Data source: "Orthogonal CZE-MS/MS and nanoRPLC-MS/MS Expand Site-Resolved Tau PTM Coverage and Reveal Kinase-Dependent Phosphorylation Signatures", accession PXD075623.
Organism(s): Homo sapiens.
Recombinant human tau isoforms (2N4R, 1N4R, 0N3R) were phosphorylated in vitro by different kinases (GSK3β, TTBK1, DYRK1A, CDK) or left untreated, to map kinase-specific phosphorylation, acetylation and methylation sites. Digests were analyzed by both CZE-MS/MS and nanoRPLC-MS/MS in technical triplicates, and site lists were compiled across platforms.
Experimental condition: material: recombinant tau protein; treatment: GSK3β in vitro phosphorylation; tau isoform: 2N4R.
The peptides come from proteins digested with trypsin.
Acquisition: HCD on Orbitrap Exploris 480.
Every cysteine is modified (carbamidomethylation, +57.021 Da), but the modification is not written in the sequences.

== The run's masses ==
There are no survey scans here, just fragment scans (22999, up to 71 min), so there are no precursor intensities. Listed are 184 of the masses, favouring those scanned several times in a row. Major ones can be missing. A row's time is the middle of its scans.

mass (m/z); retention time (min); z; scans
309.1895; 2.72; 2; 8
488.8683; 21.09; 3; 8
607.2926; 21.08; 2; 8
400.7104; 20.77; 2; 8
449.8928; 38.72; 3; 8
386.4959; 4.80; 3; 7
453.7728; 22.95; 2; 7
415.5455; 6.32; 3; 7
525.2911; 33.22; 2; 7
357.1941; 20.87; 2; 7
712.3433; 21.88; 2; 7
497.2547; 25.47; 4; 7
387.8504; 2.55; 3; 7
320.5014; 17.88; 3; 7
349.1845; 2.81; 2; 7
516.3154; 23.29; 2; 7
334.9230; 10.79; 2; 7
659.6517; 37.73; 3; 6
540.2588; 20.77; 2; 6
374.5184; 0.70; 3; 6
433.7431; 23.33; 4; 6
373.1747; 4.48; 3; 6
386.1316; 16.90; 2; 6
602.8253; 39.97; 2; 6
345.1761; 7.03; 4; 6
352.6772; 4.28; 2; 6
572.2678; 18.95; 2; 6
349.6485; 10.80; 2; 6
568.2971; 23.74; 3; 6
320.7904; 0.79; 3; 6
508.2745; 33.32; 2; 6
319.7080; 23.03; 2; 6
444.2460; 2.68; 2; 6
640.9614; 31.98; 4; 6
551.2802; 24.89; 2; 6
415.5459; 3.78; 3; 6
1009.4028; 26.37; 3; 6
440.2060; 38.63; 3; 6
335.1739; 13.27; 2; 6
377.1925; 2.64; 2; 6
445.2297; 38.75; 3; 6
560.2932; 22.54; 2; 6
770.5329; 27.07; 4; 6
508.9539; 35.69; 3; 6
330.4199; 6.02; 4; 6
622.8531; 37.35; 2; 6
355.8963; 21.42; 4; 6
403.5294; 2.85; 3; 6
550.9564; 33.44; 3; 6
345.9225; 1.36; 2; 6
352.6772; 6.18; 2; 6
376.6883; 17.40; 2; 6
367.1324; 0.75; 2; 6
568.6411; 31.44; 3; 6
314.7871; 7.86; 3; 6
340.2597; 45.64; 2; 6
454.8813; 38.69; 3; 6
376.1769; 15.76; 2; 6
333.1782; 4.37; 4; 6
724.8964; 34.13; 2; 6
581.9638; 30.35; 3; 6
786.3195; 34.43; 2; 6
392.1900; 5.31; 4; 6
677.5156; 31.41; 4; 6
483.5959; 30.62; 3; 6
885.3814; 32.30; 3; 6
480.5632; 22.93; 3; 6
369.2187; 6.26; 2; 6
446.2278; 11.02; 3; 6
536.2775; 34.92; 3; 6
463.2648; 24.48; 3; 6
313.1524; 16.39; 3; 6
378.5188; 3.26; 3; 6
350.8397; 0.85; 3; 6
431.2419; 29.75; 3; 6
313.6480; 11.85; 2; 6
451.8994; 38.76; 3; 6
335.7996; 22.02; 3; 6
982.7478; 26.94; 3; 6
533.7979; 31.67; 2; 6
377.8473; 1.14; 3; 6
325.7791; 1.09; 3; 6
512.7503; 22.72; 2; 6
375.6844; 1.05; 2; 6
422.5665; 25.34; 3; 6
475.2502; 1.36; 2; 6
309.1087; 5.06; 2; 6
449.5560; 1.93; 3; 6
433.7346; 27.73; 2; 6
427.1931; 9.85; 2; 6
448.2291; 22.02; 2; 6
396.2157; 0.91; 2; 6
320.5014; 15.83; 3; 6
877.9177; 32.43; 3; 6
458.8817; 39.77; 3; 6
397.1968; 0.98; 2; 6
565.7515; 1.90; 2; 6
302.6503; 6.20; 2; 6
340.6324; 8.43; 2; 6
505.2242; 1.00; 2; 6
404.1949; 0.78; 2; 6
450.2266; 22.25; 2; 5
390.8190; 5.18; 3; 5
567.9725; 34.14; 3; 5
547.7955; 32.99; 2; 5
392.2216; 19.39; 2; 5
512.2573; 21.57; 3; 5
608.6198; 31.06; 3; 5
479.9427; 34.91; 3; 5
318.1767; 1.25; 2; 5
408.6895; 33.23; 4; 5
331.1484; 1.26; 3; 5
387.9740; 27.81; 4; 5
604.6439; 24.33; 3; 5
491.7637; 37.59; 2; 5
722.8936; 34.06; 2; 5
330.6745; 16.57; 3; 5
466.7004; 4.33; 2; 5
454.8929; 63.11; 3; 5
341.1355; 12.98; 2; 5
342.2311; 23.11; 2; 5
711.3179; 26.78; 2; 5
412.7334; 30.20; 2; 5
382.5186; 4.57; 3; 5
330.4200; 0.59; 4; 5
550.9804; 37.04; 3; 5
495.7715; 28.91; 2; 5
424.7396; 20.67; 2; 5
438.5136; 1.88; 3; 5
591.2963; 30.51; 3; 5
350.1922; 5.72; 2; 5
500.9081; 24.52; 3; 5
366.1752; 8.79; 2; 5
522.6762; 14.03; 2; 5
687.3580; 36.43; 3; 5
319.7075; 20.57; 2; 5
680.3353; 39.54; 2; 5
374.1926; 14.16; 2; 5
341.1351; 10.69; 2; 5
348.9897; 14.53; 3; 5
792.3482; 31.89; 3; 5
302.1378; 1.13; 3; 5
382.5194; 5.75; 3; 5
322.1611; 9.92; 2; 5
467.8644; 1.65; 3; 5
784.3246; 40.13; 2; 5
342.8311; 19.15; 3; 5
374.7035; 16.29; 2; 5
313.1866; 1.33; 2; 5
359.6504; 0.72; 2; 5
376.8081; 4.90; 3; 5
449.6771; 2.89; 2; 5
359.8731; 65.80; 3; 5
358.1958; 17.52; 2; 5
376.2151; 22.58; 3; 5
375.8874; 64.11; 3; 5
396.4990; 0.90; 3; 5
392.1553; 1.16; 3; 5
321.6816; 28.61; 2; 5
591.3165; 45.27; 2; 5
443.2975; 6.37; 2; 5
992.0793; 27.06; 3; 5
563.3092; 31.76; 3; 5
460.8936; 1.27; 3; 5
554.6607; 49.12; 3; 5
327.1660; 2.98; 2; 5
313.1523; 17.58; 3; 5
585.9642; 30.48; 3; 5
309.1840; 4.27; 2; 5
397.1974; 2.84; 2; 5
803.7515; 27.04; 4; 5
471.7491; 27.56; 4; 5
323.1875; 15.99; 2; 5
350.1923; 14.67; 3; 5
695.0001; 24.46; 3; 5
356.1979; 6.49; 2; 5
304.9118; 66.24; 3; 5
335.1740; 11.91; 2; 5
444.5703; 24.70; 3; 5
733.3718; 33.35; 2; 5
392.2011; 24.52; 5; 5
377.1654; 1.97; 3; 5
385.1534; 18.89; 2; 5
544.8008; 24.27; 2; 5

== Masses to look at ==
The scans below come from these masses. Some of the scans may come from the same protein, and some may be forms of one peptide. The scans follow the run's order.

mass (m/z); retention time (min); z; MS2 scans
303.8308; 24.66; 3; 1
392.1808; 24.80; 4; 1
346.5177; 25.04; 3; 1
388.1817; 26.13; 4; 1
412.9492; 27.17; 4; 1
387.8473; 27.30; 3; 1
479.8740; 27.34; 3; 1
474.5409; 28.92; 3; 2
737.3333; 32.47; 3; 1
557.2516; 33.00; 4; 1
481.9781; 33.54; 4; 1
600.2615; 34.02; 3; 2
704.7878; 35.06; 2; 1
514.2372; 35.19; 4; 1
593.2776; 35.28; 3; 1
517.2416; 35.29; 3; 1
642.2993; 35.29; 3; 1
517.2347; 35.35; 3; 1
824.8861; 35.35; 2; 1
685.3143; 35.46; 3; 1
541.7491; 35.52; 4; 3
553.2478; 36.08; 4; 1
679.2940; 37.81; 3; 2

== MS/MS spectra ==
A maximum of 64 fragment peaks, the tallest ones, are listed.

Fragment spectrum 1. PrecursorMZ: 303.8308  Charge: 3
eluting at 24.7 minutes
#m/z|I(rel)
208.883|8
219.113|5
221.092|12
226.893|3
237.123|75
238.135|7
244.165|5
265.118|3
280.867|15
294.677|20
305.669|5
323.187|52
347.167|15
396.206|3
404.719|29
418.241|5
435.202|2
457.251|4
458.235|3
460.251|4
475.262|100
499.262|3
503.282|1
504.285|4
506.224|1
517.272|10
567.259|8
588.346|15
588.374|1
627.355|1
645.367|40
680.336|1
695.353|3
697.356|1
Interpreted peaks: [(418.241, "y3+ +DRK"), (475.262, "y4+ +G"), (238.135, "y4++"), (588.346, "y5+ +L"), (294.677, "y5++"), (645.367, "y6+ +G"), (323.187, "y6++"), (404.719, "y7++ +Y"), (265.118, "b2+ +TY"), (457.251, "y4-H2O+"), (458.235, "y4-NH3+"), (627.355, "y6-H2O+"), (396.206, "y7-NH3++"), (237.123, "a2+"), (221.092, "int YG")]
Candidate sequences:
1. TYGLGDRK [99%]

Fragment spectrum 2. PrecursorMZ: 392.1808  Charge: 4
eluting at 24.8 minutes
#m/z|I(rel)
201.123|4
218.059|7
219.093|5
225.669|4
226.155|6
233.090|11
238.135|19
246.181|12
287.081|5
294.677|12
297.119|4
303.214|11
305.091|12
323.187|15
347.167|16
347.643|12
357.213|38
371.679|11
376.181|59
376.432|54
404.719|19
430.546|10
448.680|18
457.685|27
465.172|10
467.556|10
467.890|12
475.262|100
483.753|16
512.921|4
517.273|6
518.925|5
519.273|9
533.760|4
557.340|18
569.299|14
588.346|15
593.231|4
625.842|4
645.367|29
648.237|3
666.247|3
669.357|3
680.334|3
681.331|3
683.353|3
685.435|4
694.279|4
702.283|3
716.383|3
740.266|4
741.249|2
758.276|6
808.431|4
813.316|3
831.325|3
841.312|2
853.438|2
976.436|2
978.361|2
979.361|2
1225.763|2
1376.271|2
Relative to scan 1, the neutral mass is about 656.22 Da heavier. Shared peaks include that scan's y4+, y4++, y5+, y5++, y6+, y6++ and y7++.
Interpreted peaks: [(303.214, "y2+ +RK"), (475.262, "y4+ +GD"), (238.135, "y4++"), (588.346, "y5+ +L"), (294.677, "y5++"), (645.367, "y6+ +G"), (323.187, "y6++"), (808.431, "y7+ +Y"), (404.719, "y7++"), (483.753, "y9++ +GT"), (519.273, "y10++ +A"), (430.546, "y12+++ +DH"), (758.276, "b7+"), (978.361, "b9+ +YG"), (465.172, "b4-CH4SO+"), (593.231, "b6-CH4SO+"), (694.279, "b7-CH4SO+"), (740.266, "b7-H2O+"), (376.181, "prec-CH4SO++++"), (376.432, "prec-CH4SO++++ M+1"), (979.361, "b9+ M+1")]
Candidate sequences:
1. M[Oxidation]EDHAGTYGLGDRK [90%]
2. MEDH[Oxidation]AGTYGLGDRK [5%]
The peaks do not settle the modification site.

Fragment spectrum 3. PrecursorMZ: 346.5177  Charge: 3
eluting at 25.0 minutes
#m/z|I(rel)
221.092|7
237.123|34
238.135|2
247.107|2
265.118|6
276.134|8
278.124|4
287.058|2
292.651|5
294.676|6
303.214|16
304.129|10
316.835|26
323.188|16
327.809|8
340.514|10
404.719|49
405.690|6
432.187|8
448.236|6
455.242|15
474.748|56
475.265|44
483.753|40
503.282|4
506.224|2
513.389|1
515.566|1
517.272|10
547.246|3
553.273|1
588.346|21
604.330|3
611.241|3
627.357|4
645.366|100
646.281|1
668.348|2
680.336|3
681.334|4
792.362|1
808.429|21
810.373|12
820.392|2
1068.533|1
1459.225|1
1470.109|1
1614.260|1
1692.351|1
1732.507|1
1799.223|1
Against scan 1, this peptide measures about 128.06 Da heavier. Recurring here: that scan's y4+, y4++, y5+, y5++, y6+, y6++ and y7++.
Interpreted peaks: [(303.214, "y2+ +RK"), (475.265, "y4+ +GD"), (238.135, "y4++"), (588.346, "y5+ +L"), (294.676, "y5++"), (645.366, "y6+ +G"), (323.188, "y6++"), (808.429, "y7+ +Y"), (404.719, "y7++"), (455.242, "y8++ +T"), (483.753, "y9++ +G"), (627.357, "y6-H2O+"), (474.748, "y9-H2O++"), (432.187, "b5-H2O+"), (340.514, "prec-H2O+++"), (221.092, "int YG"), (237.123, "int TY-CO"), (247.107, "int TY-H2O"), (265.118, "int TY")]
Candidate sequences:
1. AGTYGLGDRK [99%]

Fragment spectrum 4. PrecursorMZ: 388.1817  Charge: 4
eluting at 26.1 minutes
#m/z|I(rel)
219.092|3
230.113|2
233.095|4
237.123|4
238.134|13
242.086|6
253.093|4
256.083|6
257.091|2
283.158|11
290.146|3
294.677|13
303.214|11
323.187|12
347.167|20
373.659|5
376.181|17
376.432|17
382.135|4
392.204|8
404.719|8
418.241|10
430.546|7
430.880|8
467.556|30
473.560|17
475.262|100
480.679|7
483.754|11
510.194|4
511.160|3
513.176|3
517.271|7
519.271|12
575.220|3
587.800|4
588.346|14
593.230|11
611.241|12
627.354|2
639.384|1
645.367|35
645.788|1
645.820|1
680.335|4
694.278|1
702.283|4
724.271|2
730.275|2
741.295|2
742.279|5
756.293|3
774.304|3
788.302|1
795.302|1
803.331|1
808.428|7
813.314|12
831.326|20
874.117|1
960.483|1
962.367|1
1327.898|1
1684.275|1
Compared with scan 2, the neutral mass is about 16.00 Da lighter. Recurring here: that scan's y5++, y6+, y6++, y7+, y7++, y9++, y10++ and y12+++. Shifted by that mass: scan 2's b7+ to 742.279, b9+ to 962.367.
Interpreted peaks: [(303.214, "y2+ +RK"), (418.241, "y3+ +D"), (475.262, "y4+ +G"), (238.134, "y4++"), (588.346, "y5+ +L"), (294.677, "y5++"), (645.367, "y6+ +G"), (323.187, "y6++"), (808.428, "y7+ +Y"), (404.719, "y7++"), (483.754, "y9++ +GT"), (519.271, "y10++ +A"), (587.800, "y11++ +H"), (392.204, "y11+++"), (430.546, "y12+++ +D"), (473.560, "y13+++ +E"), (513.176, "b4+"), (257.091, "b4++"), (742.279, "b7+ +AGT"), (962.367, "b9+ +YG"), (627.354, "y6-H2O+"), (724.271, "b7-H2O+"), (233.095, "a2+"), (230.113, "int AGT"), (253.093, "int DH"), (382.135, "int EDH"), (430.880, "y12+++ M+1")]
Candidate sequences:
1. MEDHAGTYGLGDRK [99%]

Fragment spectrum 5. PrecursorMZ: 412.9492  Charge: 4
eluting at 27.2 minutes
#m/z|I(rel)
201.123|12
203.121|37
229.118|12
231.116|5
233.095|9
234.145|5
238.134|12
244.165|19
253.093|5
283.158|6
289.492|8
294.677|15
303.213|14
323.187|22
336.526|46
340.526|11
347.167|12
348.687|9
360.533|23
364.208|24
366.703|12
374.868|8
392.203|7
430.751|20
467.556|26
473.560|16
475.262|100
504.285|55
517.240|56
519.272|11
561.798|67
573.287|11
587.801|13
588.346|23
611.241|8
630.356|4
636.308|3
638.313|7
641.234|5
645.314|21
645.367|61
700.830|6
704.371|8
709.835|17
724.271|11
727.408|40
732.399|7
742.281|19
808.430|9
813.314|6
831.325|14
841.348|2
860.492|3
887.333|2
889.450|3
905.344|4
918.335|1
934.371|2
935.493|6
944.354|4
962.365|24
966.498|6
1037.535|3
Relative to scan 4, the neutral mass is about 99.07 Da heavier. The peaks in common include scan 4's y5++, y6+, y6++, y7+, y10++, y11++, y11+++ and y13+++. Shifted by that mass: that scan's b7+ to 841.348 (b8+ here).
Interpreted peaks: [(303.213, "y2+ +RK"), (475.262, "y4+ +GD"), (238.134, "y4++"), (588.346, "y5+ +L"), (294.677, "y5++"), (645.367, "y6+ +G"), (323.187, "y6++"), (808.430, "y7+ +Y"), (966.498, "y9+ +GT"), (1037.535, "y10+ +A"), (519.272, "y10++"), (587.801, "y11++ +H"), (392.203, "y11+++"), (645.314, "y12++ +D"), (709.835, "y13++ +E"), (473.560, "y13+++"), (517.240, "y14+++ +M"), (231.116, "b2+ +VM"), (841.348, "b8+"), (636.308, "y12-H2O++"), (700.830, "y13-H2O++"), (203.121, "a2+"), (253.093, "int DH")]
Candidate sequences:
1. VMEDHAGTYGLGDRK [99%]

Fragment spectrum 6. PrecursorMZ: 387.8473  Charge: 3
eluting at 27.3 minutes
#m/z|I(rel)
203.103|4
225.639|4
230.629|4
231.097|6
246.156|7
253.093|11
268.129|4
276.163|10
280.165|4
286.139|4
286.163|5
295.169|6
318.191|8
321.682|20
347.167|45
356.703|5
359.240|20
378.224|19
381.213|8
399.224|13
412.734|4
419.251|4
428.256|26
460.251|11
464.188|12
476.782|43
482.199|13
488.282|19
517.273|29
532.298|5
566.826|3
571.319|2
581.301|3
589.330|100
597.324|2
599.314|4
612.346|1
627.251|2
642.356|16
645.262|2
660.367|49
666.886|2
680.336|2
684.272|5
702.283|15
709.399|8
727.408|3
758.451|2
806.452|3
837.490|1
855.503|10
Interpreted peaks: [(347.167, "y3+ +GDR"), (460.251, "y4+ +L"), (230.629, "y4++"), (517.273, "y5+ +G"), (680.336, "y6+ +Y"), (253.093, "b2+ +DH"), (482.199, "b5+ +AGT"), (645.262, "b6+ +Y"), (702.283, "b7+ +G"), (464.188, "b5-H2O+"), (627.251, "b6-H2O+"), (684.272, "b7-H2O+"), (286.139, "int LGD")]
Candidate sequences:
1. DHAGTYGLGDR [99%]

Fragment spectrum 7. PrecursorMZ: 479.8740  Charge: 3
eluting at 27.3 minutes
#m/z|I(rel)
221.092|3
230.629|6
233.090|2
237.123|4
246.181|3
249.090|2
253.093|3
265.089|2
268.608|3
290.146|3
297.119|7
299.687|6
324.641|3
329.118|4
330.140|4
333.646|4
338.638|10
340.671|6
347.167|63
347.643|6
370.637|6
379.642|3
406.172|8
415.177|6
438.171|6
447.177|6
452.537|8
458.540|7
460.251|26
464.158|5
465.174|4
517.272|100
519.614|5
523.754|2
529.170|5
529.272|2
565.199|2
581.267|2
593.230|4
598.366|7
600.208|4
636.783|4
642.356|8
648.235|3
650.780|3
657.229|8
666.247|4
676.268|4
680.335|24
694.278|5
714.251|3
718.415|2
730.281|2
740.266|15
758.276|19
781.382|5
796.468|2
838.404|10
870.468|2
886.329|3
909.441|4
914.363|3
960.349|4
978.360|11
Relative to scan 2, the neutral mass is about 128.09 Da lighter. Recurring here: that scan's b7+ and b9+. Shifted by that mass, divided by the ion's charge: scan 2's y4+ to 347.167 (y3+ here), y5+ to 460.251 (y4+ here), y5++ to 230.629 (y4++ here), y6+ to 517.272 (y5+ here), y7+ to 680.335 (y6+ here).
Interpreted peaks: [(290.146, "y2+ +DR"), (347.167, "y3+ +G"), (460.251, "y4+ +L"), (230.629, "y4++"), (517.272, "y5+ +G"), (680.335, "y6+ +Y"), (340.671, "y6++"), (781.382, "y7+ +T"), (838.404, "y8+ +G"), (909.441, "y9+ +A"), (523.754, "y10++ +H"), (581.267, "y11++ +D"), (529.170, "b4+"), (265.089, "b4++"), (600.208, "b5+ +A"), (657.229, "b6+ +G"), (329.118, "b6++"), (758.276, "b7+ +T"), (379.642, "b7++"), (978.360, "b9+ +YG"), (330.140, "y3-NH3+"), (636.783, "y12-H2O++"), (465.174, "b4-CH4SO+"), (593.230, "b6-CH4SO+"), (694.278, "b7-CH4SO+"), (740.266, "b7-H2O+"), (370.637, "b7-H2O++"), (914.363, "b9-CH4SO+"), (960.349, "b9-H2O+"), (249.090, "a2+"), (730.281, "a7+"), (458.540, "prec-CH4SO+++"), (221.092, "int YG"), (253.093, "int DH")]
Candidate sequences:
1. M[Oxidation]EDHAGTYGLGDR [99%]

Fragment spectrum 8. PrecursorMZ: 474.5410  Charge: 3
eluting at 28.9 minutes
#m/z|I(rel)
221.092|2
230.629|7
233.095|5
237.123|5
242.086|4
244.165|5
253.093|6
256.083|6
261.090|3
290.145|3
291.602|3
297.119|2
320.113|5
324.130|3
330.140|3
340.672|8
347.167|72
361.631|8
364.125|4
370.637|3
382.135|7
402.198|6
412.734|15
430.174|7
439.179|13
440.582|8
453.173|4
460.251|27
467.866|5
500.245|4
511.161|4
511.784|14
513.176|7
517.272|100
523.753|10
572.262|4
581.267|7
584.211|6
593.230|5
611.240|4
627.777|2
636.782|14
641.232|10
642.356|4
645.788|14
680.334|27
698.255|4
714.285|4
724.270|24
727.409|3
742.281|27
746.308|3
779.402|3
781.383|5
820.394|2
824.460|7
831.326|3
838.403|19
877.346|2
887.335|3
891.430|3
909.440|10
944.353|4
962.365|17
Against scan 7, the neutral mass is about 16.00 Da lighter. Shared peaks include scan 7's y5+, y6+, y6++, y7+, y8+, y9+, y10++ and y11++. Shifted by that mass: that scan's b4+ to 513.176, b5+ to 584.211, b6+ to 641.232, b7+ to 742.281, b9+ to 962.365.
Interpreted peaks: [(290.145, "y2+ +DR"), (347.167, "y3+ +G"), (460.251, "y4+ +L"), (230.629, "y4++"), (517.272, "y5+ +G"), (680.334, "y6+ +Y"), (340.672, "y6++"), (781.383, "y7+ +T"), (838.403, "y8+ +G"), (909.440, "y9+ +A"), (523.753, "y10++ +H"), (581.267, "y11++ +D"), (645.788, "y12++ +E"), (261.090, "b2+ +ME"), (513.176, "b4+ +DH"), (584.211, "b5+ +A"), (641.232, "b6+ +G"), (742.281, "b7+ +T"), (453.173, "b8++ +Y"), (962.365, "b9+ +G"), (330.140, "y3-NH3+"), (500.245, "y5-NH3+"), (820.394, "y8-H2O+"), (891.430, "y9-H2O+"), (572.262, "y11-H2O++"), (636.782, "y12-H2O++"), (724.270, "b7-H2O+"), (887.335, "b8-H2O+"), (944.353, "b9-H2O+"), (233.095, "a2+"), (714.285, "a7+"), (221.092, "int YG"), (253.093, "int DH"), (324.130, "int DHA"), (364.125, "int EDH-H2O"), (382.135, "int EDH")]
Candidate sequences:
1. MEDHAGTYGLGDR [99%]

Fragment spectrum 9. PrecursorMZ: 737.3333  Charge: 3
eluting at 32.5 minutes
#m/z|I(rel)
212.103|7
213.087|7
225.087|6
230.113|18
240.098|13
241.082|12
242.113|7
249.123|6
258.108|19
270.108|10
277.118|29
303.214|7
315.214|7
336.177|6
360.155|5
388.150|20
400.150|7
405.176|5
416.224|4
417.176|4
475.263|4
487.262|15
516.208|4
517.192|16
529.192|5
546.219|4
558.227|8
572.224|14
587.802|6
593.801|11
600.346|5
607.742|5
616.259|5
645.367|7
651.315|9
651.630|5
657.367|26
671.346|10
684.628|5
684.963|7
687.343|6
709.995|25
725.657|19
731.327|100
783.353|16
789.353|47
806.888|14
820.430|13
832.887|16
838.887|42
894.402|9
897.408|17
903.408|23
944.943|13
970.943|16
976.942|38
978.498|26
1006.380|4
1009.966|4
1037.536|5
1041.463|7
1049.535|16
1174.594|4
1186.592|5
Interpreted peaks: no ion series assigned
Candidate sequences: unknown

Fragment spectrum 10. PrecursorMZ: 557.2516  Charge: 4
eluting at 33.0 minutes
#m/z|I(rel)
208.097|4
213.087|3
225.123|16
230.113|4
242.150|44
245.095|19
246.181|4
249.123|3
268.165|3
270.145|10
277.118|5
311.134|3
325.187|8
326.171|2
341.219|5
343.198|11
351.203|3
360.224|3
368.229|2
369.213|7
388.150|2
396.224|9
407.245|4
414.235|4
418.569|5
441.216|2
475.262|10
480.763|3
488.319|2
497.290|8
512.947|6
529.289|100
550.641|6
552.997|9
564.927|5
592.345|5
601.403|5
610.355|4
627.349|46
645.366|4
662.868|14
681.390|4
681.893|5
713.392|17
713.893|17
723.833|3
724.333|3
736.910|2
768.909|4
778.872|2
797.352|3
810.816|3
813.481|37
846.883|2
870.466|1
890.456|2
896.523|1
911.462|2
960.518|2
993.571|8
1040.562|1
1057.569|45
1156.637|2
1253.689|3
Interpreted peaks: [(475.262, "y4+"), (645.366, "y6+ +GL"), (270.145, "y7+++ +Y"), (723.833, "y13++"), (797.352, "y14++ +M[Oxidation]"), (846.883, "y15++ +V"), (564.927, "y15+++"), (388.150, "b3-NH3+"), (810.816, "b14-H2O++"), (230.113, "a2+"), (552.997, "prec-NH3++++"), (724.333, "y13++ M+1")]
Candidate sequences:
1. QEFEVM[Oxidation]EDHAGT[Formyl]YGLGDRK [35%]

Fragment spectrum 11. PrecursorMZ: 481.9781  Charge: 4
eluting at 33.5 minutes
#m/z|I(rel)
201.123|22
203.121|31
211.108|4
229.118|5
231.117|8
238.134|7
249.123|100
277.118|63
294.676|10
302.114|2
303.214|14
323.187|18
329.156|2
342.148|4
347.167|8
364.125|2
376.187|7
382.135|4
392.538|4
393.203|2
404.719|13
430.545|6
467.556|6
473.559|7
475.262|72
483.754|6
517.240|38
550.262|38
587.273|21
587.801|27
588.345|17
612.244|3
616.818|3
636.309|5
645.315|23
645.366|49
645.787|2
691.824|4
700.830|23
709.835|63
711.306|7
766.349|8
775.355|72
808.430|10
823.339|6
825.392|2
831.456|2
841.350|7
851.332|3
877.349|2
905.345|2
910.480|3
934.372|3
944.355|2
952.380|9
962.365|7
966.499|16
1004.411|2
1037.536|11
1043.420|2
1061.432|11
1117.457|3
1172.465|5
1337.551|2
Against scan 5, the neutral mass is about 276.12 Da heavier. The peaks in common include that scan's y7+, y9+, y10+, y11++, y12++, y13++, y13+++ and y14+++. Shifted by that mass: that scan's b8+ to 1117.457 (b10+ here).
Interpreted peaks: [(303.214, "y2+ +RK"), (475.262, "y4+ +GD"), (238.134, "y4++"), (588.345, "y5+ +L"), (294.676, "y5++"), (645.366, "y6+ +G"), (323.187, "y6++"), (808.430, "y7+ +Y"), (404.719, "y7++"), (966.499, "y9+ +GT"), (483.754, "y9++"), (1037.536, "y10+ +A"), (587.801, "y11++ +H"), (645.315, "y12++ +D"), (430.545, "y12+++"), (709.835, "y13++ +E"), (473.559, "y13+++"), (775.355, "y14++ +M"), (517.240, "y14+++"), (550.262, "y15+++ +V"), (277.118, "b2+ +FE"), (376.187, "b3+ +V"), (1117.457, "b10+"), (1337.551, "b12+ +YG"), (636.309, "y12-H2O++"), (700.830, "y13-H2O++"), (766.349, "y14-H2O++"), (249.123, "a2+"), (201.123, "int EV-CO"), (203.121, "int VM-CO"), (211.108, "int EV-H2O"), (229.118, "int EV"), (231.117, "int VM"), (329.156, "int GDR"), (364.125, "int EDH-H2O"), (382.135, "int EDH")]
Candidate sequences:
1. FEVMEDHAGTYGLGDRK [99%]

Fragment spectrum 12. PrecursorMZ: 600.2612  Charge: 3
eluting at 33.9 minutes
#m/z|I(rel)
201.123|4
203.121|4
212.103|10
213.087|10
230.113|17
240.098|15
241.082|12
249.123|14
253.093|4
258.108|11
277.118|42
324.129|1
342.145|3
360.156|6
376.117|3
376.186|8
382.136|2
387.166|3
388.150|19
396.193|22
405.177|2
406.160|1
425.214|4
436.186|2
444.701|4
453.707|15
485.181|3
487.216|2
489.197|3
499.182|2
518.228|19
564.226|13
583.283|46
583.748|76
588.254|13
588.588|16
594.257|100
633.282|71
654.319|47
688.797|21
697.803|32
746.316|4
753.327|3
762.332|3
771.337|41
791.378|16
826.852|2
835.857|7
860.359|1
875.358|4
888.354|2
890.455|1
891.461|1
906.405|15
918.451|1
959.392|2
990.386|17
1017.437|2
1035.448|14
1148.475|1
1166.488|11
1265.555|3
Interpreted peaks: [(791.378, "y8+"), (396.193, "y8++"), (906.405, "y9+ +D"), (453.707, "y9++"), (1035.448, "y10+ +E"), (518.228, "y10++"), (1166.488, "y11+ +M"), (583.748, "y11++"), (1265.555, "y12+ +V"), (697.803, "y13++ +E"), (771.337, "y14++ +F"), (835.857, "y15++ +E"), (258.108, "b2+ +QE"), (405.177, "b3+ +F"), (633.282, "b5+ +EV"), (444.701, "y9-H2O++"), (1017.437, "y10-H2O+"), (1148.475, "y11-H2O+"), (688.797, "y13-H2O++"), (762.332, "y14-H2O++"), (826.852, "y15-H2O++"), (240.098, "b2-H2O+"), (241.082, "b2-NH3+"), (387.166, "b3-H2O+"), (388.150, "b3-NH3+"), (746.316, "b6-H2O+"), (875.358, "b7-H2O+"), (990.386, "b8-H2O+"), (230.113, "a2+"), (594.257, "prec-H2O+++"), (249.123, "int EF-CO"), (277.118, "int EF"), (376.117, "int MED"), (376.186, "int FEV")]
Candidate sequences:
1. QEFEVMEDH[Oxidation]AGTYGLG [65%]

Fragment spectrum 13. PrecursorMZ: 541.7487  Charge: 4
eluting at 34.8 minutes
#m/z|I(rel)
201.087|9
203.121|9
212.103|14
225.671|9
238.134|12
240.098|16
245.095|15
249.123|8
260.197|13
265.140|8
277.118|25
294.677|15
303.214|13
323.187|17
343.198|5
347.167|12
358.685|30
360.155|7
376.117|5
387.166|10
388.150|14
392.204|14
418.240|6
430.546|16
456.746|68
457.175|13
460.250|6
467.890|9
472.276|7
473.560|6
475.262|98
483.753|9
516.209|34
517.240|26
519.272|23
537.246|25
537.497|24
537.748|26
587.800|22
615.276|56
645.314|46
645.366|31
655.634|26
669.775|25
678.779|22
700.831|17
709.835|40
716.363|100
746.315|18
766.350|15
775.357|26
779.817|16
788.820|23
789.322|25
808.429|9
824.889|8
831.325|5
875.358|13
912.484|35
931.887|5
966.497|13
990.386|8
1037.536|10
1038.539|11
Compared with scan 11, the neutral mass is about 239.08 Da heavier. Shared peaks include scan 11's y10+, y11++, y12++, y12+++, y13++, y13+++, y14++ and y14+++. Moved by the same mass: that scan's b2+ to 516.209 (b4+ here), b3+ to 615.276 (b5+ here).
Interpreted peaks: [(303.214, "y2+ +RK"), (418.240, "y3+ +D"), (475.262, "y4+ +G"), (238.134, "y4++"), (294.677, "y5++ +L"), (645.366, "y6+ +G"), (323.187, "y6++"), (808.429, "y7+ +Y"), (966.497, "y9+ +GT"), (483.753, "y9++"), (1037.536, "y10+ +A"), (519.272, "y10++"), (587.800, "y11++ +H"), (392.204, "y11+++"), (645.314, "y12++ +D"), (430.546, "y12+++"), (709.835, "y13++ +E"), (473.560, "y13+++"), (775.357, "y14++ +M"), (517.240, "y14+++"), (824.889, "y15++ +V"), (516.209, "b4+"), (615.276, "b5+ +V"), (746.315, "b6+ +M"), (875.358, "b7+ +E"), (990.386, "b8+ +D"), (678.779, "b12++"), (788.820, "b14++ +YG"), (700.831, "y13-H2O++"), (766.350, "y14-H2O++"), (240.098, "b2-H2O+"), (387.166, "b3-H2O+"), (388.150, "b3-NH3+"), (669.775, "b12-H2O++"), (779.817, "b14-H2O++"), (537.246, "prec-H2O++++"), (537.497, "prec-NH3++++"), (249.123, "int EF-CO"), (277.118, "int EF"), (360.155, "int VME"), (376.117, "int MED"), (537.748, "prec-NH3++++ M+1"), (789.322, "b14++ M+1"), (1038.539, "y10+ M+1")]
Candidate sequences:
1. QEFE[Dehydrated]VMEDHAGTYGLGDRK [65%]
2. QEFEVME[Dehydrated]DHAGTYGLGDRK [15%]
3. QE[Dehydrated]FEVMEDHAGTYGLGDRK [10%]
The peaks do not settle the modification site.

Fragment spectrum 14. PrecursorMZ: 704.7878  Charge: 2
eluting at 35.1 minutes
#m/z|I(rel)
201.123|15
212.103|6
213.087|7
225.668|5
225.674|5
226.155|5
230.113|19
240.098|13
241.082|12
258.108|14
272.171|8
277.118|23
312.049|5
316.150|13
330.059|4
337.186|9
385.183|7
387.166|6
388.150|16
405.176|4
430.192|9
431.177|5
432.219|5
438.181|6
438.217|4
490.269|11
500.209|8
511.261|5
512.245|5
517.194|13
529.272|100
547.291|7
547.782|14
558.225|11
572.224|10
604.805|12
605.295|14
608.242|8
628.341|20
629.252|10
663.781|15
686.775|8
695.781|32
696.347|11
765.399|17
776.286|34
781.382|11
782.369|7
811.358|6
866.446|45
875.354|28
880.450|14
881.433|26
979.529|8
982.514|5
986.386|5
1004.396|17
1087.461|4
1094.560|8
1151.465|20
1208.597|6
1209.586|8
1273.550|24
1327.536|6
Interpreted peaks: [(385.183, "y4+"), (500.209, "y5+ +D"), (629.252, "y6+ +E"), (776.286, "y7+ +M[Oxidation]"), (875.354, "y8+ +V"), (438.181, "y8++"), (1004.396, "y9+ +E"), (1151.465, "y10+ +F"), (258.108, "b2+ +QE"), (405.176, "b3+ +F"), (811.358, "y8-CH4SO+"), (986.386, "y9-H2O+"), (1087.461, "y10-CH4SO+"), (240.098, "b2-H2O+"), (241.082, "b2-NH3+"), (387.166, "b3-H2O+"), (388.150, "b3-NH3+"), (517.194, "b4-NH3+"), (572.224, "b9-H2O++"), (230.113, "a2+"), (695.781, "prec-H2O++")]
Candidate sequences:
1. QEFEVM[Oxidation]EDHAGT [99%]

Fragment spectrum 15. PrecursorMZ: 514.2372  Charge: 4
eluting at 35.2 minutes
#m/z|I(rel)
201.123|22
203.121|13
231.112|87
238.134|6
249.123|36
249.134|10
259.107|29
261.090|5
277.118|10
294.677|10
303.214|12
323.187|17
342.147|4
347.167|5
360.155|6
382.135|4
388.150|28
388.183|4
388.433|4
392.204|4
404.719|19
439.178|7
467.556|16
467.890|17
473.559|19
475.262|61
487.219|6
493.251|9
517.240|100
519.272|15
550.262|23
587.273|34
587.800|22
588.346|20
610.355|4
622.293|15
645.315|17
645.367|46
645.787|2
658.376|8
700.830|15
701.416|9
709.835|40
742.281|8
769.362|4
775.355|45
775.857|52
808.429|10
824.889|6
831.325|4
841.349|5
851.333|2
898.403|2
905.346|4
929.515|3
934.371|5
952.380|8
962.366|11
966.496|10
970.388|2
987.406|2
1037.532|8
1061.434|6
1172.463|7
Compared with scan 11, this peptide measures about 129.04 Da heavier. Recurring here: scan 11's y10+, y11++, y12++, y13++, y13+++, y14++, y14+++ and y15+++.
Interpreted peaks: [(303.214, "y2+ +RK"), (475.262, "y4+ +GD"), (238.134, "y4++"), (588.346, "y5+ +L"), (294.677, "y5++"), (645.367, "y6+ +G"), (323.187, "y6++"), (808.429, "y7+ +Y"), (404.719, "y7++"), (966.496, "y9+ +GT"), (1037.532, "y10+ +A"), (519.272, "y10++"), (587.800, "y11++ +H"), (392.204, "y11+++"), (645.315, "y12++ +D"), (709.835, "y13++ +E"), (473.559, "y13+++"), (775.355, "y14++ +M"), (517.240, "y14+++"), (824.889, "y15++ +V"), (550.262, "y15+++"), (277.118, "b2+ +EF"), (700.830, "y13-H2O++"), (259.107, "b2-H2O+"), (388.150, "b3-H2O+"), (487.219, "b4-H2O+"), (249.123, "a2+"), (261.090, "int ME"), (342.147, "int EVM-H2O"), (360.155, "int EVM"), (382.135, "int EDH"), (775.857, "y14++ M+1")]
Candidate sequences:
1. EFEVMEDHAGTYGLGDRK [99%]

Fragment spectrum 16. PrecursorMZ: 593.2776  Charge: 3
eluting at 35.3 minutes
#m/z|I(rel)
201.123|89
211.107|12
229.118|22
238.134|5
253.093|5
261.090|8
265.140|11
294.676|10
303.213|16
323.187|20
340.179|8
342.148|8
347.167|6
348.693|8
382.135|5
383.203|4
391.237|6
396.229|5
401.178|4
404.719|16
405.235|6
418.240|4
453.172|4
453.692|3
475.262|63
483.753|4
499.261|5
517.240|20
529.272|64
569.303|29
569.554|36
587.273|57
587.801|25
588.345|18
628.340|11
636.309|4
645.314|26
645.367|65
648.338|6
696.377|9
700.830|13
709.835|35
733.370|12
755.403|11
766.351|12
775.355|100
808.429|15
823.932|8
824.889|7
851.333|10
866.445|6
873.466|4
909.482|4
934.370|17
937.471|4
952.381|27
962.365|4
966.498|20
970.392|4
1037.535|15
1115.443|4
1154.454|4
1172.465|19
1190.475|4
Compared with scan 5, the neutral mass is about 129.04 Da heavier. The peaks in common include that scan's y6++, y7+, y9+, y10+, y11++, y12++, y13++ and y14+++. Shifted by that mass: scan 5's b8+ to 970.392 (b9+ here).
Interpreted peaks: [(303.213, "y2+ +RK"), (418.240, "y3+ +D"), (475.262, "y4+ +G"), (238.134, "y4++"), (588.345, "y5+ +L"), (294.676, "y5++"), (645.367, "y6+ +G"), (323.187, "y6++"), (808.429, "y7+ +Y"), (404.719, "y7++"), (909.482, "y8+ +T"), (966.498, "y9+ +G"), (483.753, "y9++"), (1037.535, "y10+ +A"), (587.801, "y11++ +H"), (645.314, "y12++ +D"), (709.835, "y13++ +E"), (775.355, "y14++ +M"), (517.240, "y14+++"), (824.889, "y15++ +V"), (229.118, "b2+ +EV"), (970.392, "b9+"), (1190.475, "b11+ +YG"), (628.340, "y6-NH3+"), (636.309, "y12-H2O++"), (700.830, "y13-H2O++"), (766.351, "y14-H2O++"), (211.107, "b2-H2O+"), (342.148, "b3-H2O+"), (851.333, "b8-H2O+"), (952.381, "b9-H2O+"), (1115.443, "b10-H2O+"), (1172.465, "b11-H2O+"), (201.123, "a2+"), (587.273, "prec-H2O+++"), (253.093, "int DH"), (261.090, "int ME"), (382.135, "int EDH"), (453.172, "int EDHA")]
Candidate sequences:
1. EVMEDHAGTYGLGDRK [99%]

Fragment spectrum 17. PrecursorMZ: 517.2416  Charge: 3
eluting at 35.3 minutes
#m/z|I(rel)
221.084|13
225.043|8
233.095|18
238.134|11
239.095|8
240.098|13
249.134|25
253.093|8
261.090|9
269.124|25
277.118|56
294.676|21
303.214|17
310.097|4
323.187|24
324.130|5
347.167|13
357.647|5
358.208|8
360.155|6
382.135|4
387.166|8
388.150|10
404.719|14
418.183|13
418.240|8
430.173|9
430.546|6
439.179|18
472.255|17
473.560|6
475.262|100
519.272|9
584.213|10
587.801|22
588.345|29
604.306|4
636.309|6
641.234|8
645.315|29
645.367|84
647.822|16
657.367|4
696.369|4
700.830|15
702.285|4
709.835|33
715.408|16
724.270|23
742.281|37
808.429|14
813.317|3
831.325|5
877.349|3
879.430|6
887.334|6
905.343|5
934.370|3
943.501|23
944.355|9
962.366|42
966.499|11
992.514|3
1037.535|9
The same neutral mass as scan 4, in a different charge state, but 9 min later. Shared peaks include that scan's y6+, y6++, y7+, y7++, y10++, y11++, y12+++ and y13+++.
Interpreted peaks: [(303.214, "y2+ +RK"), (418.240, "y3+ +D"), (475.262, "y4+ +G"), (238.134, "y4++"), (588.345, "y5+ +L"), (294.676, "y5++"), (645.367, "y6+ +G"), (323.187, "y6++"), (808.429, "y7+ +Y"), (404.719, "y7++"), (966.499, "y9+ +GT"), (1037.535, "y10+ +A"), (519.272, "y10++"), (587.801, "y11++ +H"), (645.315, "y12++ +D"), (430.546, "y12+++"), (709.835, "y13++ +E"), (473.560, "y13+++"), (261.090, "b2+ +ME"), (584.213, "b5+ +DHA"), (641.234, "b6+ +G"), (742.281, "b7+ +T"), (905.343, "b8+ +Y"), (962.366, "b9+ +G"), (636.309, "y12-H2O++"), (700.830, "y13-H2O++"), (724.270, "b7-H2O+"), (887.334, "b8-H2O+"), (944.355, "b9-H2O+"), (233.095, "a2+"), (877.349, "a8+"), (934.370, "a9+"), (253.093, "int DH"), (324.130, "int DHA"), (382.135, "int EDH")]
Candidate sequences:
1. MEDHAGTYGLGDRK [99%]

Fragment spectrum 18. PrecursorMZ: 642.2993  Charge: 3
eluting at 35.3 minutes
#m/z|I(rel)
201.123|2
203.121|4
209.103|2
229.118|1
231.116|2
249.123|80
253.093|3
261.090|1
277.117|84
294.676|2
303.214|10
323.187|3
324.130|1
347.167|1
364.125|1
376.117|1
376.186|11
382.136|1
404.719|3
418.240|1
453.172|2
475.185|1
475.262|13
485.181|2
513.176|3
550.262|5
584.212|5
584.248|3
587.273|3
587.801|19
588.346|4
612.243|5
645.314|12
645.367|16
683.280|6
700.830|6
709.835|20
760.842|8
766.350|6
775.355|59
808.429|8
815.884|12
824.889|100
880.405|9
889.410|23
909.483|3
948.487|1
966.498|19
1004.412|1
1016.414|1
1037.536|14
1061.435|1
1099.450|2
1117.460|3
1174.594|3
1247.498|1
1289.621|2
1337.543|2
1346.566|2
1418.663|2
Same neutral mass as scan 11, in a different charge state, but 2 min later. Recurring here: that scan's y7++, y9+, y10+, y11++, y12++, y13++, y14++ and y15+++.
Interpreted peaks: [(303.214, "y2+ +RK"), (418.240, "y3+ +D"), (475.262, "y4+ +G"), (588.346, "y5+ +L"), (294.676, "y5++"), (645.367, "y6+ +G"), (323.187, "y6++"), (808.429, "y7+ +Y"), (404.719, "y7++"), (909.483, "y8+ +T"), (966.498, "y9+ +G"), (1037.536, "y10+ +A"), (1174.594, "y11+ +H"), (587.801, "y11++"), (1289.621, "y12+ +D"), (645.314, "y12++"), (1418.663, "y13+ +E"), (709.835, "y13++"), (775.355, "y14++ +M"), (824.889, "y15++ +V"), (550.262, "y15+++"), (889.410, "y16++ +E"), (277.117, "b2+ +FE"), (376.186, "b3+ +V"), (1016.414, "b9+"), (1117.460, "b10+ +T"), (1337.543, "b12+ +YG"), (948.487, "y9-H2O+"), (700.830, "y13-H2O++"), (766.350, "y14-H2O++"), (815.884, "y15-H2O++"), (880.405, "y16-H2O++"), (1099.450, "b10-H2O+"), (249.123, "a2+"), (201.123, "int EV-CO"), (203.121, "int VM-CO"), (209.103, "int HA"), (229.118, "int EV"), (231.116, "int VM"), (253.093, "int DH"), (261.090, "int ME"), (324.130, "int DHA"), (364.125, "int EDH-H2O"), (376.117, "int MED"), (382.136, "int EDH"), (453.172, "int EDHA"), (475.185, "int VMED"), (513.176, "int MEDH")]
Candidate sequences:
1. FEVMEDHAGTYGLGDRK [99%]

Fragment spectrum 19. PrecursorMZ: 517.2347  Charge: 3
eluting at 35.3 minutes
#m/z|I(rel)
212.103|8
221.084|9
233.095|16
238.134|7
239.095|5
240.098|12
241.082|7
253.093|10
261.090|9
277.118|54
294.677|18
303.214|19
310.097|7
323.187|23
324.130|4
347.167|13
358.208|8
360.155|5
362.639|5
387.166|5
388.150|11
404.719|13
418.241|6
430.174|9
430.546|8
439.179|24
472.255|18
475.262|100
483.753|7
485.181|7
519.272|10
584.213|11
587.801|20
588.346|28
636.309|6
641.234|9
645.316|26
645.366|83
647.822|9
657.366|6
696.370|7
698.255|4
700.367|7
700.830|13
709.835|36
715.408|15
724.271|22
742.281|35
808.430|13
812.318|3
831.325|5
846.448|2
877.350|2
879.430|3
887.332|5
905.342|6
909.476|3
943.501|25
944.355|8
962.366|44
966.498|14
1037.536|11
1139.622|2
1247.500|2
The same neutral mass as scan 4, in a different charge state, but 9 min later. Shared peaks include that scan's y6+, y6++, y7+, y7++, y9++, y10++, y11++ and y12+++.
Interpreted peaks: [(303.214, "y2+ +RK"), (418.241, "y3+ +D"), (475.262, "y4+ +G"), (238.134, "y4++"), (588.346, "y5+ +L"), (294.677, "y5++"), (645.366, "y6+ +G"), (323.187, "y6++"), (808.430, "y7+ +Y"), (404.719, "y7++"), (909.476, "y8+ +T"), (966.498, "y9+ +G"), (483.753, "y9++"), (1037.536, "y10+ +A"), (519.272, "y10++"), (587.801, "y11++ +H"), (645.316, "y12++ +D"), (430.546, "y12+++"), (709.835, "y13++ +E"), (261.090, "b2+ +ME"), (584.213, "b5+ +DHA"), (641.234, "b6+ +G"), (742.281, "b7+ +T"), (905.342, "b8+ +Y"), (962.366, "b9+ +G"), (1247.500, "b12+ +LGD"), (636.309, "y12-H2O++"), (700.830, "y13-H2O++"), (724.271, "b7-H2O+"), (362.639, "b7-H2O++"), (887.332, "b8-H2O+"), (944.355, "b9-H2O+"), (233.095, "a2+"), (877.350, "a8+"), (253.093, "int DH"), (324.130, "int DHA")]
Candidate sequences:
1. MEDHAGTYGLGDRK [90%]

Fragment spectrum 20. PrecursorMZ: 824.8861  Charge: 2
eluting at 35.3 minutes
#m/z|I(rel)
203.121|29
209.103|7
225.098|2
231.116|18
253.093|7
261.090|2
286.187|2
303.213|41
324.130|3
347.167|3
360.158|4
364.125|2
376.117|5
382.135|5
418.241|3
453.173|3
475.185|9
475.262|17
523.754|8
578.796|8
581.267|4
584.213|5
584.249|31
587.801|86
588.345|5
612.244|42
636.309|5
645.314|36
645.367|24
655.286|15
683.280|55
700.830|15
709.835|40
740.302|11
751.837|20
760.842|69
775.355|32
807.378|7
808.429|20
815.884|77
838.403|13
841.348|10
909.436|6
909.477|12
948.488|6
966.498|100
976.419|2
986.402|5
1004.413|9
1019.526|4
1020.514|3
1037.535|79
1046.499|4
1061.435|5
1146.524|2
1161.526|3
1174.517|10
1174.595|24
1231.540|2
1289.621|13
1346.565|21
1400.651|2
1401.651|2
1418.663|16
The same neutral mass as scan 5, in a different charge state, but 8 min later. Recurring here: scan 5's y5+, y6+, y7+, y9+, y10+, y11++, y12++ and y13++.
Interpreted peaks: [(303.213, "y2+ +RK"), (418.241, "y3+ +D"), (475.262, "y4+ +G"), (588.345, "y5+ +L"), (645.367, "y6+ +G"), (808.429, "y7+ +Y"), (909.477, "y8+ +T"), (966.498, "y9+ +G"), (1037.535, "y10+ +A"), (1174.595, "y11+ +H"), (587.801, "y11++"), (1289.621, "y12+ +D"), (645.314, "y12++"), (1418.663, "y13+ +E"), (709.835, "y13++"), (775.355, "y14++ +M"), (231.116, "b2+ +VM"), (360.158, "b3+ +E"), (475.185, "b4+ +D"), (612.244, "b5+ +H"), (683.280, "b6+ +A"), (740.302, "b7+ +G"), (841.348, "b8+ +T"), (1004.413, "b9+ +Y"), (1061.435, "b10+ +G"), (1174.517, "b11+ +L"), (1231.540, "b12+ +G"), (1346.565, "b13+ +D"), (751.837, "b14++ +R"), (286.187, "y2-NH3+"), (948.488, "y9-H2O+"), (1019.526, "y10-H2O+"), (1020.514, "y10-NH3+"), (578.796, "y11-H2O++"), (636.309, "y12-H2O++"), (1400.651, "y13-H2O+"), (700.830, "y13-H2O++"), (986.402, "b9-H2O+"), (203.121, "a2+"), (584.249, "a5+"), (655.286, "a6+"), (976.419, "a9+"), (1146.524, "a11+"), (815.884, "prec-H2O++"), (209.103, "int HA"), (225.098, "int DH-CO"), (253.093, "int DH"), (261.090, "int ME"), (324.130, "int DHA"), (364.125, "int EDH-H2O"), (376.117, "int MED"), (382.135, "int EDH"), (453.173, "int EDHA"), (1401.651, "y13-H2O+ M+1")]
Candidate sequences:
1. VMEDHAGTYGLGDRK [99%]

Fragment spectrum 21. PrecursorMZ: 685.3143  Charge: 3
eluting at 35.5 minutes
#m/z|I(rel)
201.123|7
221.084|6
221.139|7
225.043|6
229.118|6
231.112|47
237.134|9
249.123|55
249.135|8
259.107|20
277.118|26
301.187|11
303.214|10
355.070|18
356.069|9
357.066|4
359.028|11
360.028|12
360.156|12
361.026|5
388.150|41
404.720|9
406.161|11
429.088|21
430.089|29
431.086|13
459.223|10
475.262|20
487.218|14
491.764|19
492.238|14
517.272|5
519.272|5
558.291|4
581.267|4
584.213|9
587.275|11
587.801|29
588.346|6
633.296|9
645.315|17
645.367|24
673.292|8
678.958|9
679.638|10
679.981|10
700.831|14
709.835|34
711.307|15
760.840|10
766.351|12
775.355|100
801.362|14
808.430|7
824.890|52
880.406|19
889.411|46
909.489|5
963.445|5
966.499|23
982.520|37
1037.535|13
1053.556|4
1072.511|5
Same neutral mass as scan 15, at another charge and at about the same time. Shared peaks include that scan's y9+, y10+, y10++, y11++, y12++, y13++, y14++ and y15++.
Interpreted peaks: [(303.214, "y2+ +RK"), (475.262, "y4+ +GD"), (588.346, "y5+ +L"), (645.367, "y6+ +G"), (808.430, "y7+ +Y"), (404.720, "y7++"), (966.499, "y9+ +GT"), (1037.535, "y10+ +A"), (519.272, "y10++"), (587.801, "y11++ +H"), (645.315, "y12++ +D"), (709.835, "y13++ +E"), (775.355, "y14++ +M"), (824.890, "y15++ +V"), (889.411, "y16++ +E"), (277.118, "b2+ +EF"), (406.161, "b3+ +E"), (700.831, "y13-H2O++"), (766.351, "y14-H2O++"), (880.406, "y16-H2O++"), (259.107, "b2-H2O+"), (388.150, "b3-H2O+"), (487.218, "b4-H2O+"), (249.123, "a2+"), (679.638, "prec-NH3+++"), (201.123, "int EV-CO"), (229.118, "int EV"), (360.156, "int EVM")]
Candidate sequences:
1. EFEVMEDHAGTYGLGDRK [99%]

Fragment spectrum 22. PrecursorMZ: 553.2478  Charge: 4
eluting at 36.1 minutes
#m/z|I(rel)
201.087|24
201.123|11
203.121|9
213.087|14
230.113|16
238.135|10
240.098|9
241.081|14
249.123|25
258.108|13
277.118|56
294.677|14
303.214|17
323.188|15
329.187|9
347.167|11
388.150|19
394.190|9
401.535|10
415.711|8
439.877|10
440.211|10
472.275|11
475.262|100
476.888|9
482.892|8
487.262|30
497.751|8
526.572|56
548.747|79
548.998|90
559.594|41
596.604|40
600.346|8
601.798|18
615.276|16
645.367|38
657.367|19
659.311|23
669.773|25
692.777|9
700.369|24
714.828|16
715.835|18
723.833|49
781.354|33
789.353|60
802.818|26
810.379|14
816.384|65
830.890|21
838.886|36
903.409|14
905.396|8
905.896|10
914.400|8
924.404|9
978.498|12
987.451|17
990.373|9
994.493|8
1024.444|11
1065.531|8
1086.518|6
Against scan 21, the neutral mass is about 156.04 Da heavier. Shared peaks include scan 21's y2+, y4+ and y6+.
Interpreted peaks: [(303.214, "y2+ +RK"), (475.262, "y4+ +GD"), (238.135, "y4++"), (294.677, "y5++ +L"), (645.367, "y6+ +G"), (323.188, "y6++"), (994.493, "y9+ +GT[Formyl]Y"), (497.751, "y9++"), (1065.531, "y10+ +A"), (601.798, "y11++ +H"), (401.535, "y11+++"), (659.311, "y12++ +D"), (439.877, "y12+++"), (723.833, "y13++ +E"), (482.892, "y13+++"), (789.353, "y14++ +M"), (526.572, "y14+++"), (838.886, "y15++ +V"), (559.594, "y15+++"), (903.409, "y16++ +E"), (258.108, "b2+ +QE"), (714.828, "y13-H2O++"), (240.098, "b2-H2O+"), (241.081, "b2-NH3+"), (388.150, "b3-NH3+"), (615.276, "b5-H2O+"), (692.777, "b12-H2O++"), (802.818, "b14-H2O++"), (230.113, "a2+"), (548.747, "prec-H2O++++"), (548.998, "prec-NH3++++"), (249.123, "int EF-CO"), (277.118, "int EF"), (440.211, "y12+++ M+1")]
Candidate sequences:
1. QEFEVMEDHAGT[Formyl]YGLGDRK [85%]

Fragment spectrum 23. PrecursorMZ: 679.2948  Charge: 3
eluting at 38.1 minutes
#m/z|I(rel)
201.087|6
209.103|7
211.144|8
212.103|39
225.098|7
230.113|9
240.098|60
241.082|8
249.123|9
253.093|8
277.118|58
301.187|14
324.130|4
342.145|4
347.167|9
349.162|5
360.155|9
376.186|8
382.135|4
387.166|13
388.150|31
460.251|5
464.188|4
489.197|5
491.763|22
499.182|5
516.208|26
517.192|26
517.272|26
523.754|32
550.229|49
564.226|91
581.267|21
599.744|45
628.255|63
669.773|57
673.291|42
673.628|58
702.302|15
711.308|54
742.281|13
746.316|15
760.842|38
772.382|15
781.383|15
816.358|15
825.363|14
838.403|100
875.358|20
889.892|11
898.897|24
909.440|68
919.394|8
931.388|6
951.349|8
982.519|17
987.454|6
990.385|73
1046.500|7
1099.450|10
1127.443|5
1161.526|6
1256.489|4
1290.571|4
Relative to scan 8, this peptide measures about 614.26 Da heavier. Shared peaks include that scan's y3+, y4+, y5+, y7+, y8+, y9+, y10++ and y11++. Shifted by that mass: scan 8's b2+ to 875.358 (b7+ here), b4+ to 1127.443 (b9+ here).
Interpreted peaks: [(347.167, "y3+ +GDR"), (460.251, "y4+ +L"), (517.272, "y5+ +G"), (781.383, "y7+ +TY"), (838.403, "y8+ +G"), (909.440, "y9+ +A"), (1046.500, "y10+ +H"), (523.754, "y10++"), (1161.526, "y11+ +D"), (581.267, "y11++"), (1290.571, "y12+ +E"), (711.308, "y13++ +M"), (760.842, "y14++ +V"), (816.358, "y15++ +E[Dehydrated]"), (889.892, "y16++ +F"), (516.208, "b4+"), (746.316, "b6+ +VM"), (875.358, "b7+ +E"), (990.385, "b8+ +D"), (1127.443, "b9+ +H"), (564.226, "b9++"), (599.744, "b10++ +A"), (628.255, "b11++ +G"), (931.388, "b17++"), (702.302, "y13-H2O++"), (240.098, "b2-H2O+"), (241.082, "b2-NH3+"), (387.166, "b3-H2O+"), (388.150, "b3-NH3+"), (499.182, "b4-NH3+"), (669.773, "b12-H2O++"), (230.113, "a2+"), (1099.450, "a9+"), (673.291, "prec-H2O+++"), (673.628, "prec-NH3+++"), (209.103, "int HA"), (225.098, "int DH-CO"), (249.123, "int EF-CO"), (253.093, "int DH"), (277.118, "int EF"), (324.130, "int DHA"), (342.145, "int E[Dehydrated]VM"), (360.155, "int VME"), (382.135, "int EDH")]
Candidate sequences:
1. QEFE[Dehydrated]VMEDHAGTYGLGDR [75%]
2. QEFEVME[Dehydrated]DHAGTYGLGDR [10%]
The peaks do not settle the modification site.

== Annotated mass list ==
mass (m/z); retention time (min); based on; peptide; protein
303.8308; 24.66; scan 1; TYGLGDRK; MAPT
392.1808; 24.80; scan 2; M[Oxidation]EDHAGTYGLGDRK (site uncertain); MAPT
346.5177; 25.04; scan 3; AGTYGLGDRK; MAPT
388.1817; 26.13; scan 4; MEDHAGTYGLGDRK; MAPT
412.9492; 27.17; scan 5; VMEDHAGTYGLGDRK; MAPT
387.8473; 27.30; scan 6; DHAGTYGLGDR; MAPT
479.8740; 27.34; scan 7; M[Oxidation]EDHAGTYGLGDR; MAPT
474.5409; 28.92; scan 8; MEDHAGTYGLGDR; MAPT
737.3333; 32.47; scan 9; unknown; -
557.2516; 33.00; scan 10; QEFEVM[Oxidation]EDHAGT[Formyl]YGLGDRK (only a guess); MAPT, if the peptide is right
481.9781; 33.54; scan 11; FEVMEDHAGTYGLGDRK; MAPT
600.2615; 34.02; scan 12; QEFEVMEDH[Oxidation]AGTYGLG (uncertain); MAPT, if the peptide is right
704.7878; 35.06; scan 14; QEFEVM[Oxidation]EDHAGT; MAPT
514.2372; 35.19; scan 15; EFEVMEDHAGTYGLGDRK; MAPT
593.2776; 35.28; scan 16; EVMEDHAGTYGLGDRK; MAPT
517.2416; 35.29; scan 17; MEDHAGTYGLGDRK; MAPT
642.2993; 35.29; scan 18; FEVMEDHAGTYGLGDRK; MAPT
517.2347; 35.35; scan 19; MEDHAGTYGLGDRK; MAPT
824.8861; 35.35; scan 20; VMEDHAGTYGLGDRK; MAPT
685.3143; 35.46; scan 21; EFEVMEDHAGTYGLGDRK; MAPT
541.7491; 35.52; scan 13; QEFE[Dehydrated]VMEDHAGTYGLGDRK (site uncertain); MAPT
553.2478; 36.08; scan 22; QEFEVMEDHAGT[Formyl]YGLGDRK; MAPT
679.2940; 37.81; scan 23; QEFE[Dehydrated]VMEDHAGTYGLGDR (site uncertain); MAPT

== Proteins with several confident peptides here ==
- Scans 1, 2, 3, 4, 5, 6, 7, 8, 11, 13, 14, 15, 16, 17, 18, 19, 20, 21, 22 and 23: 12 peptides of Microtubule-associated protein tau (MAPT, P10636). These scans cover residues 6-24 of its 758 residues. Scans 10 and 12 may belong here too.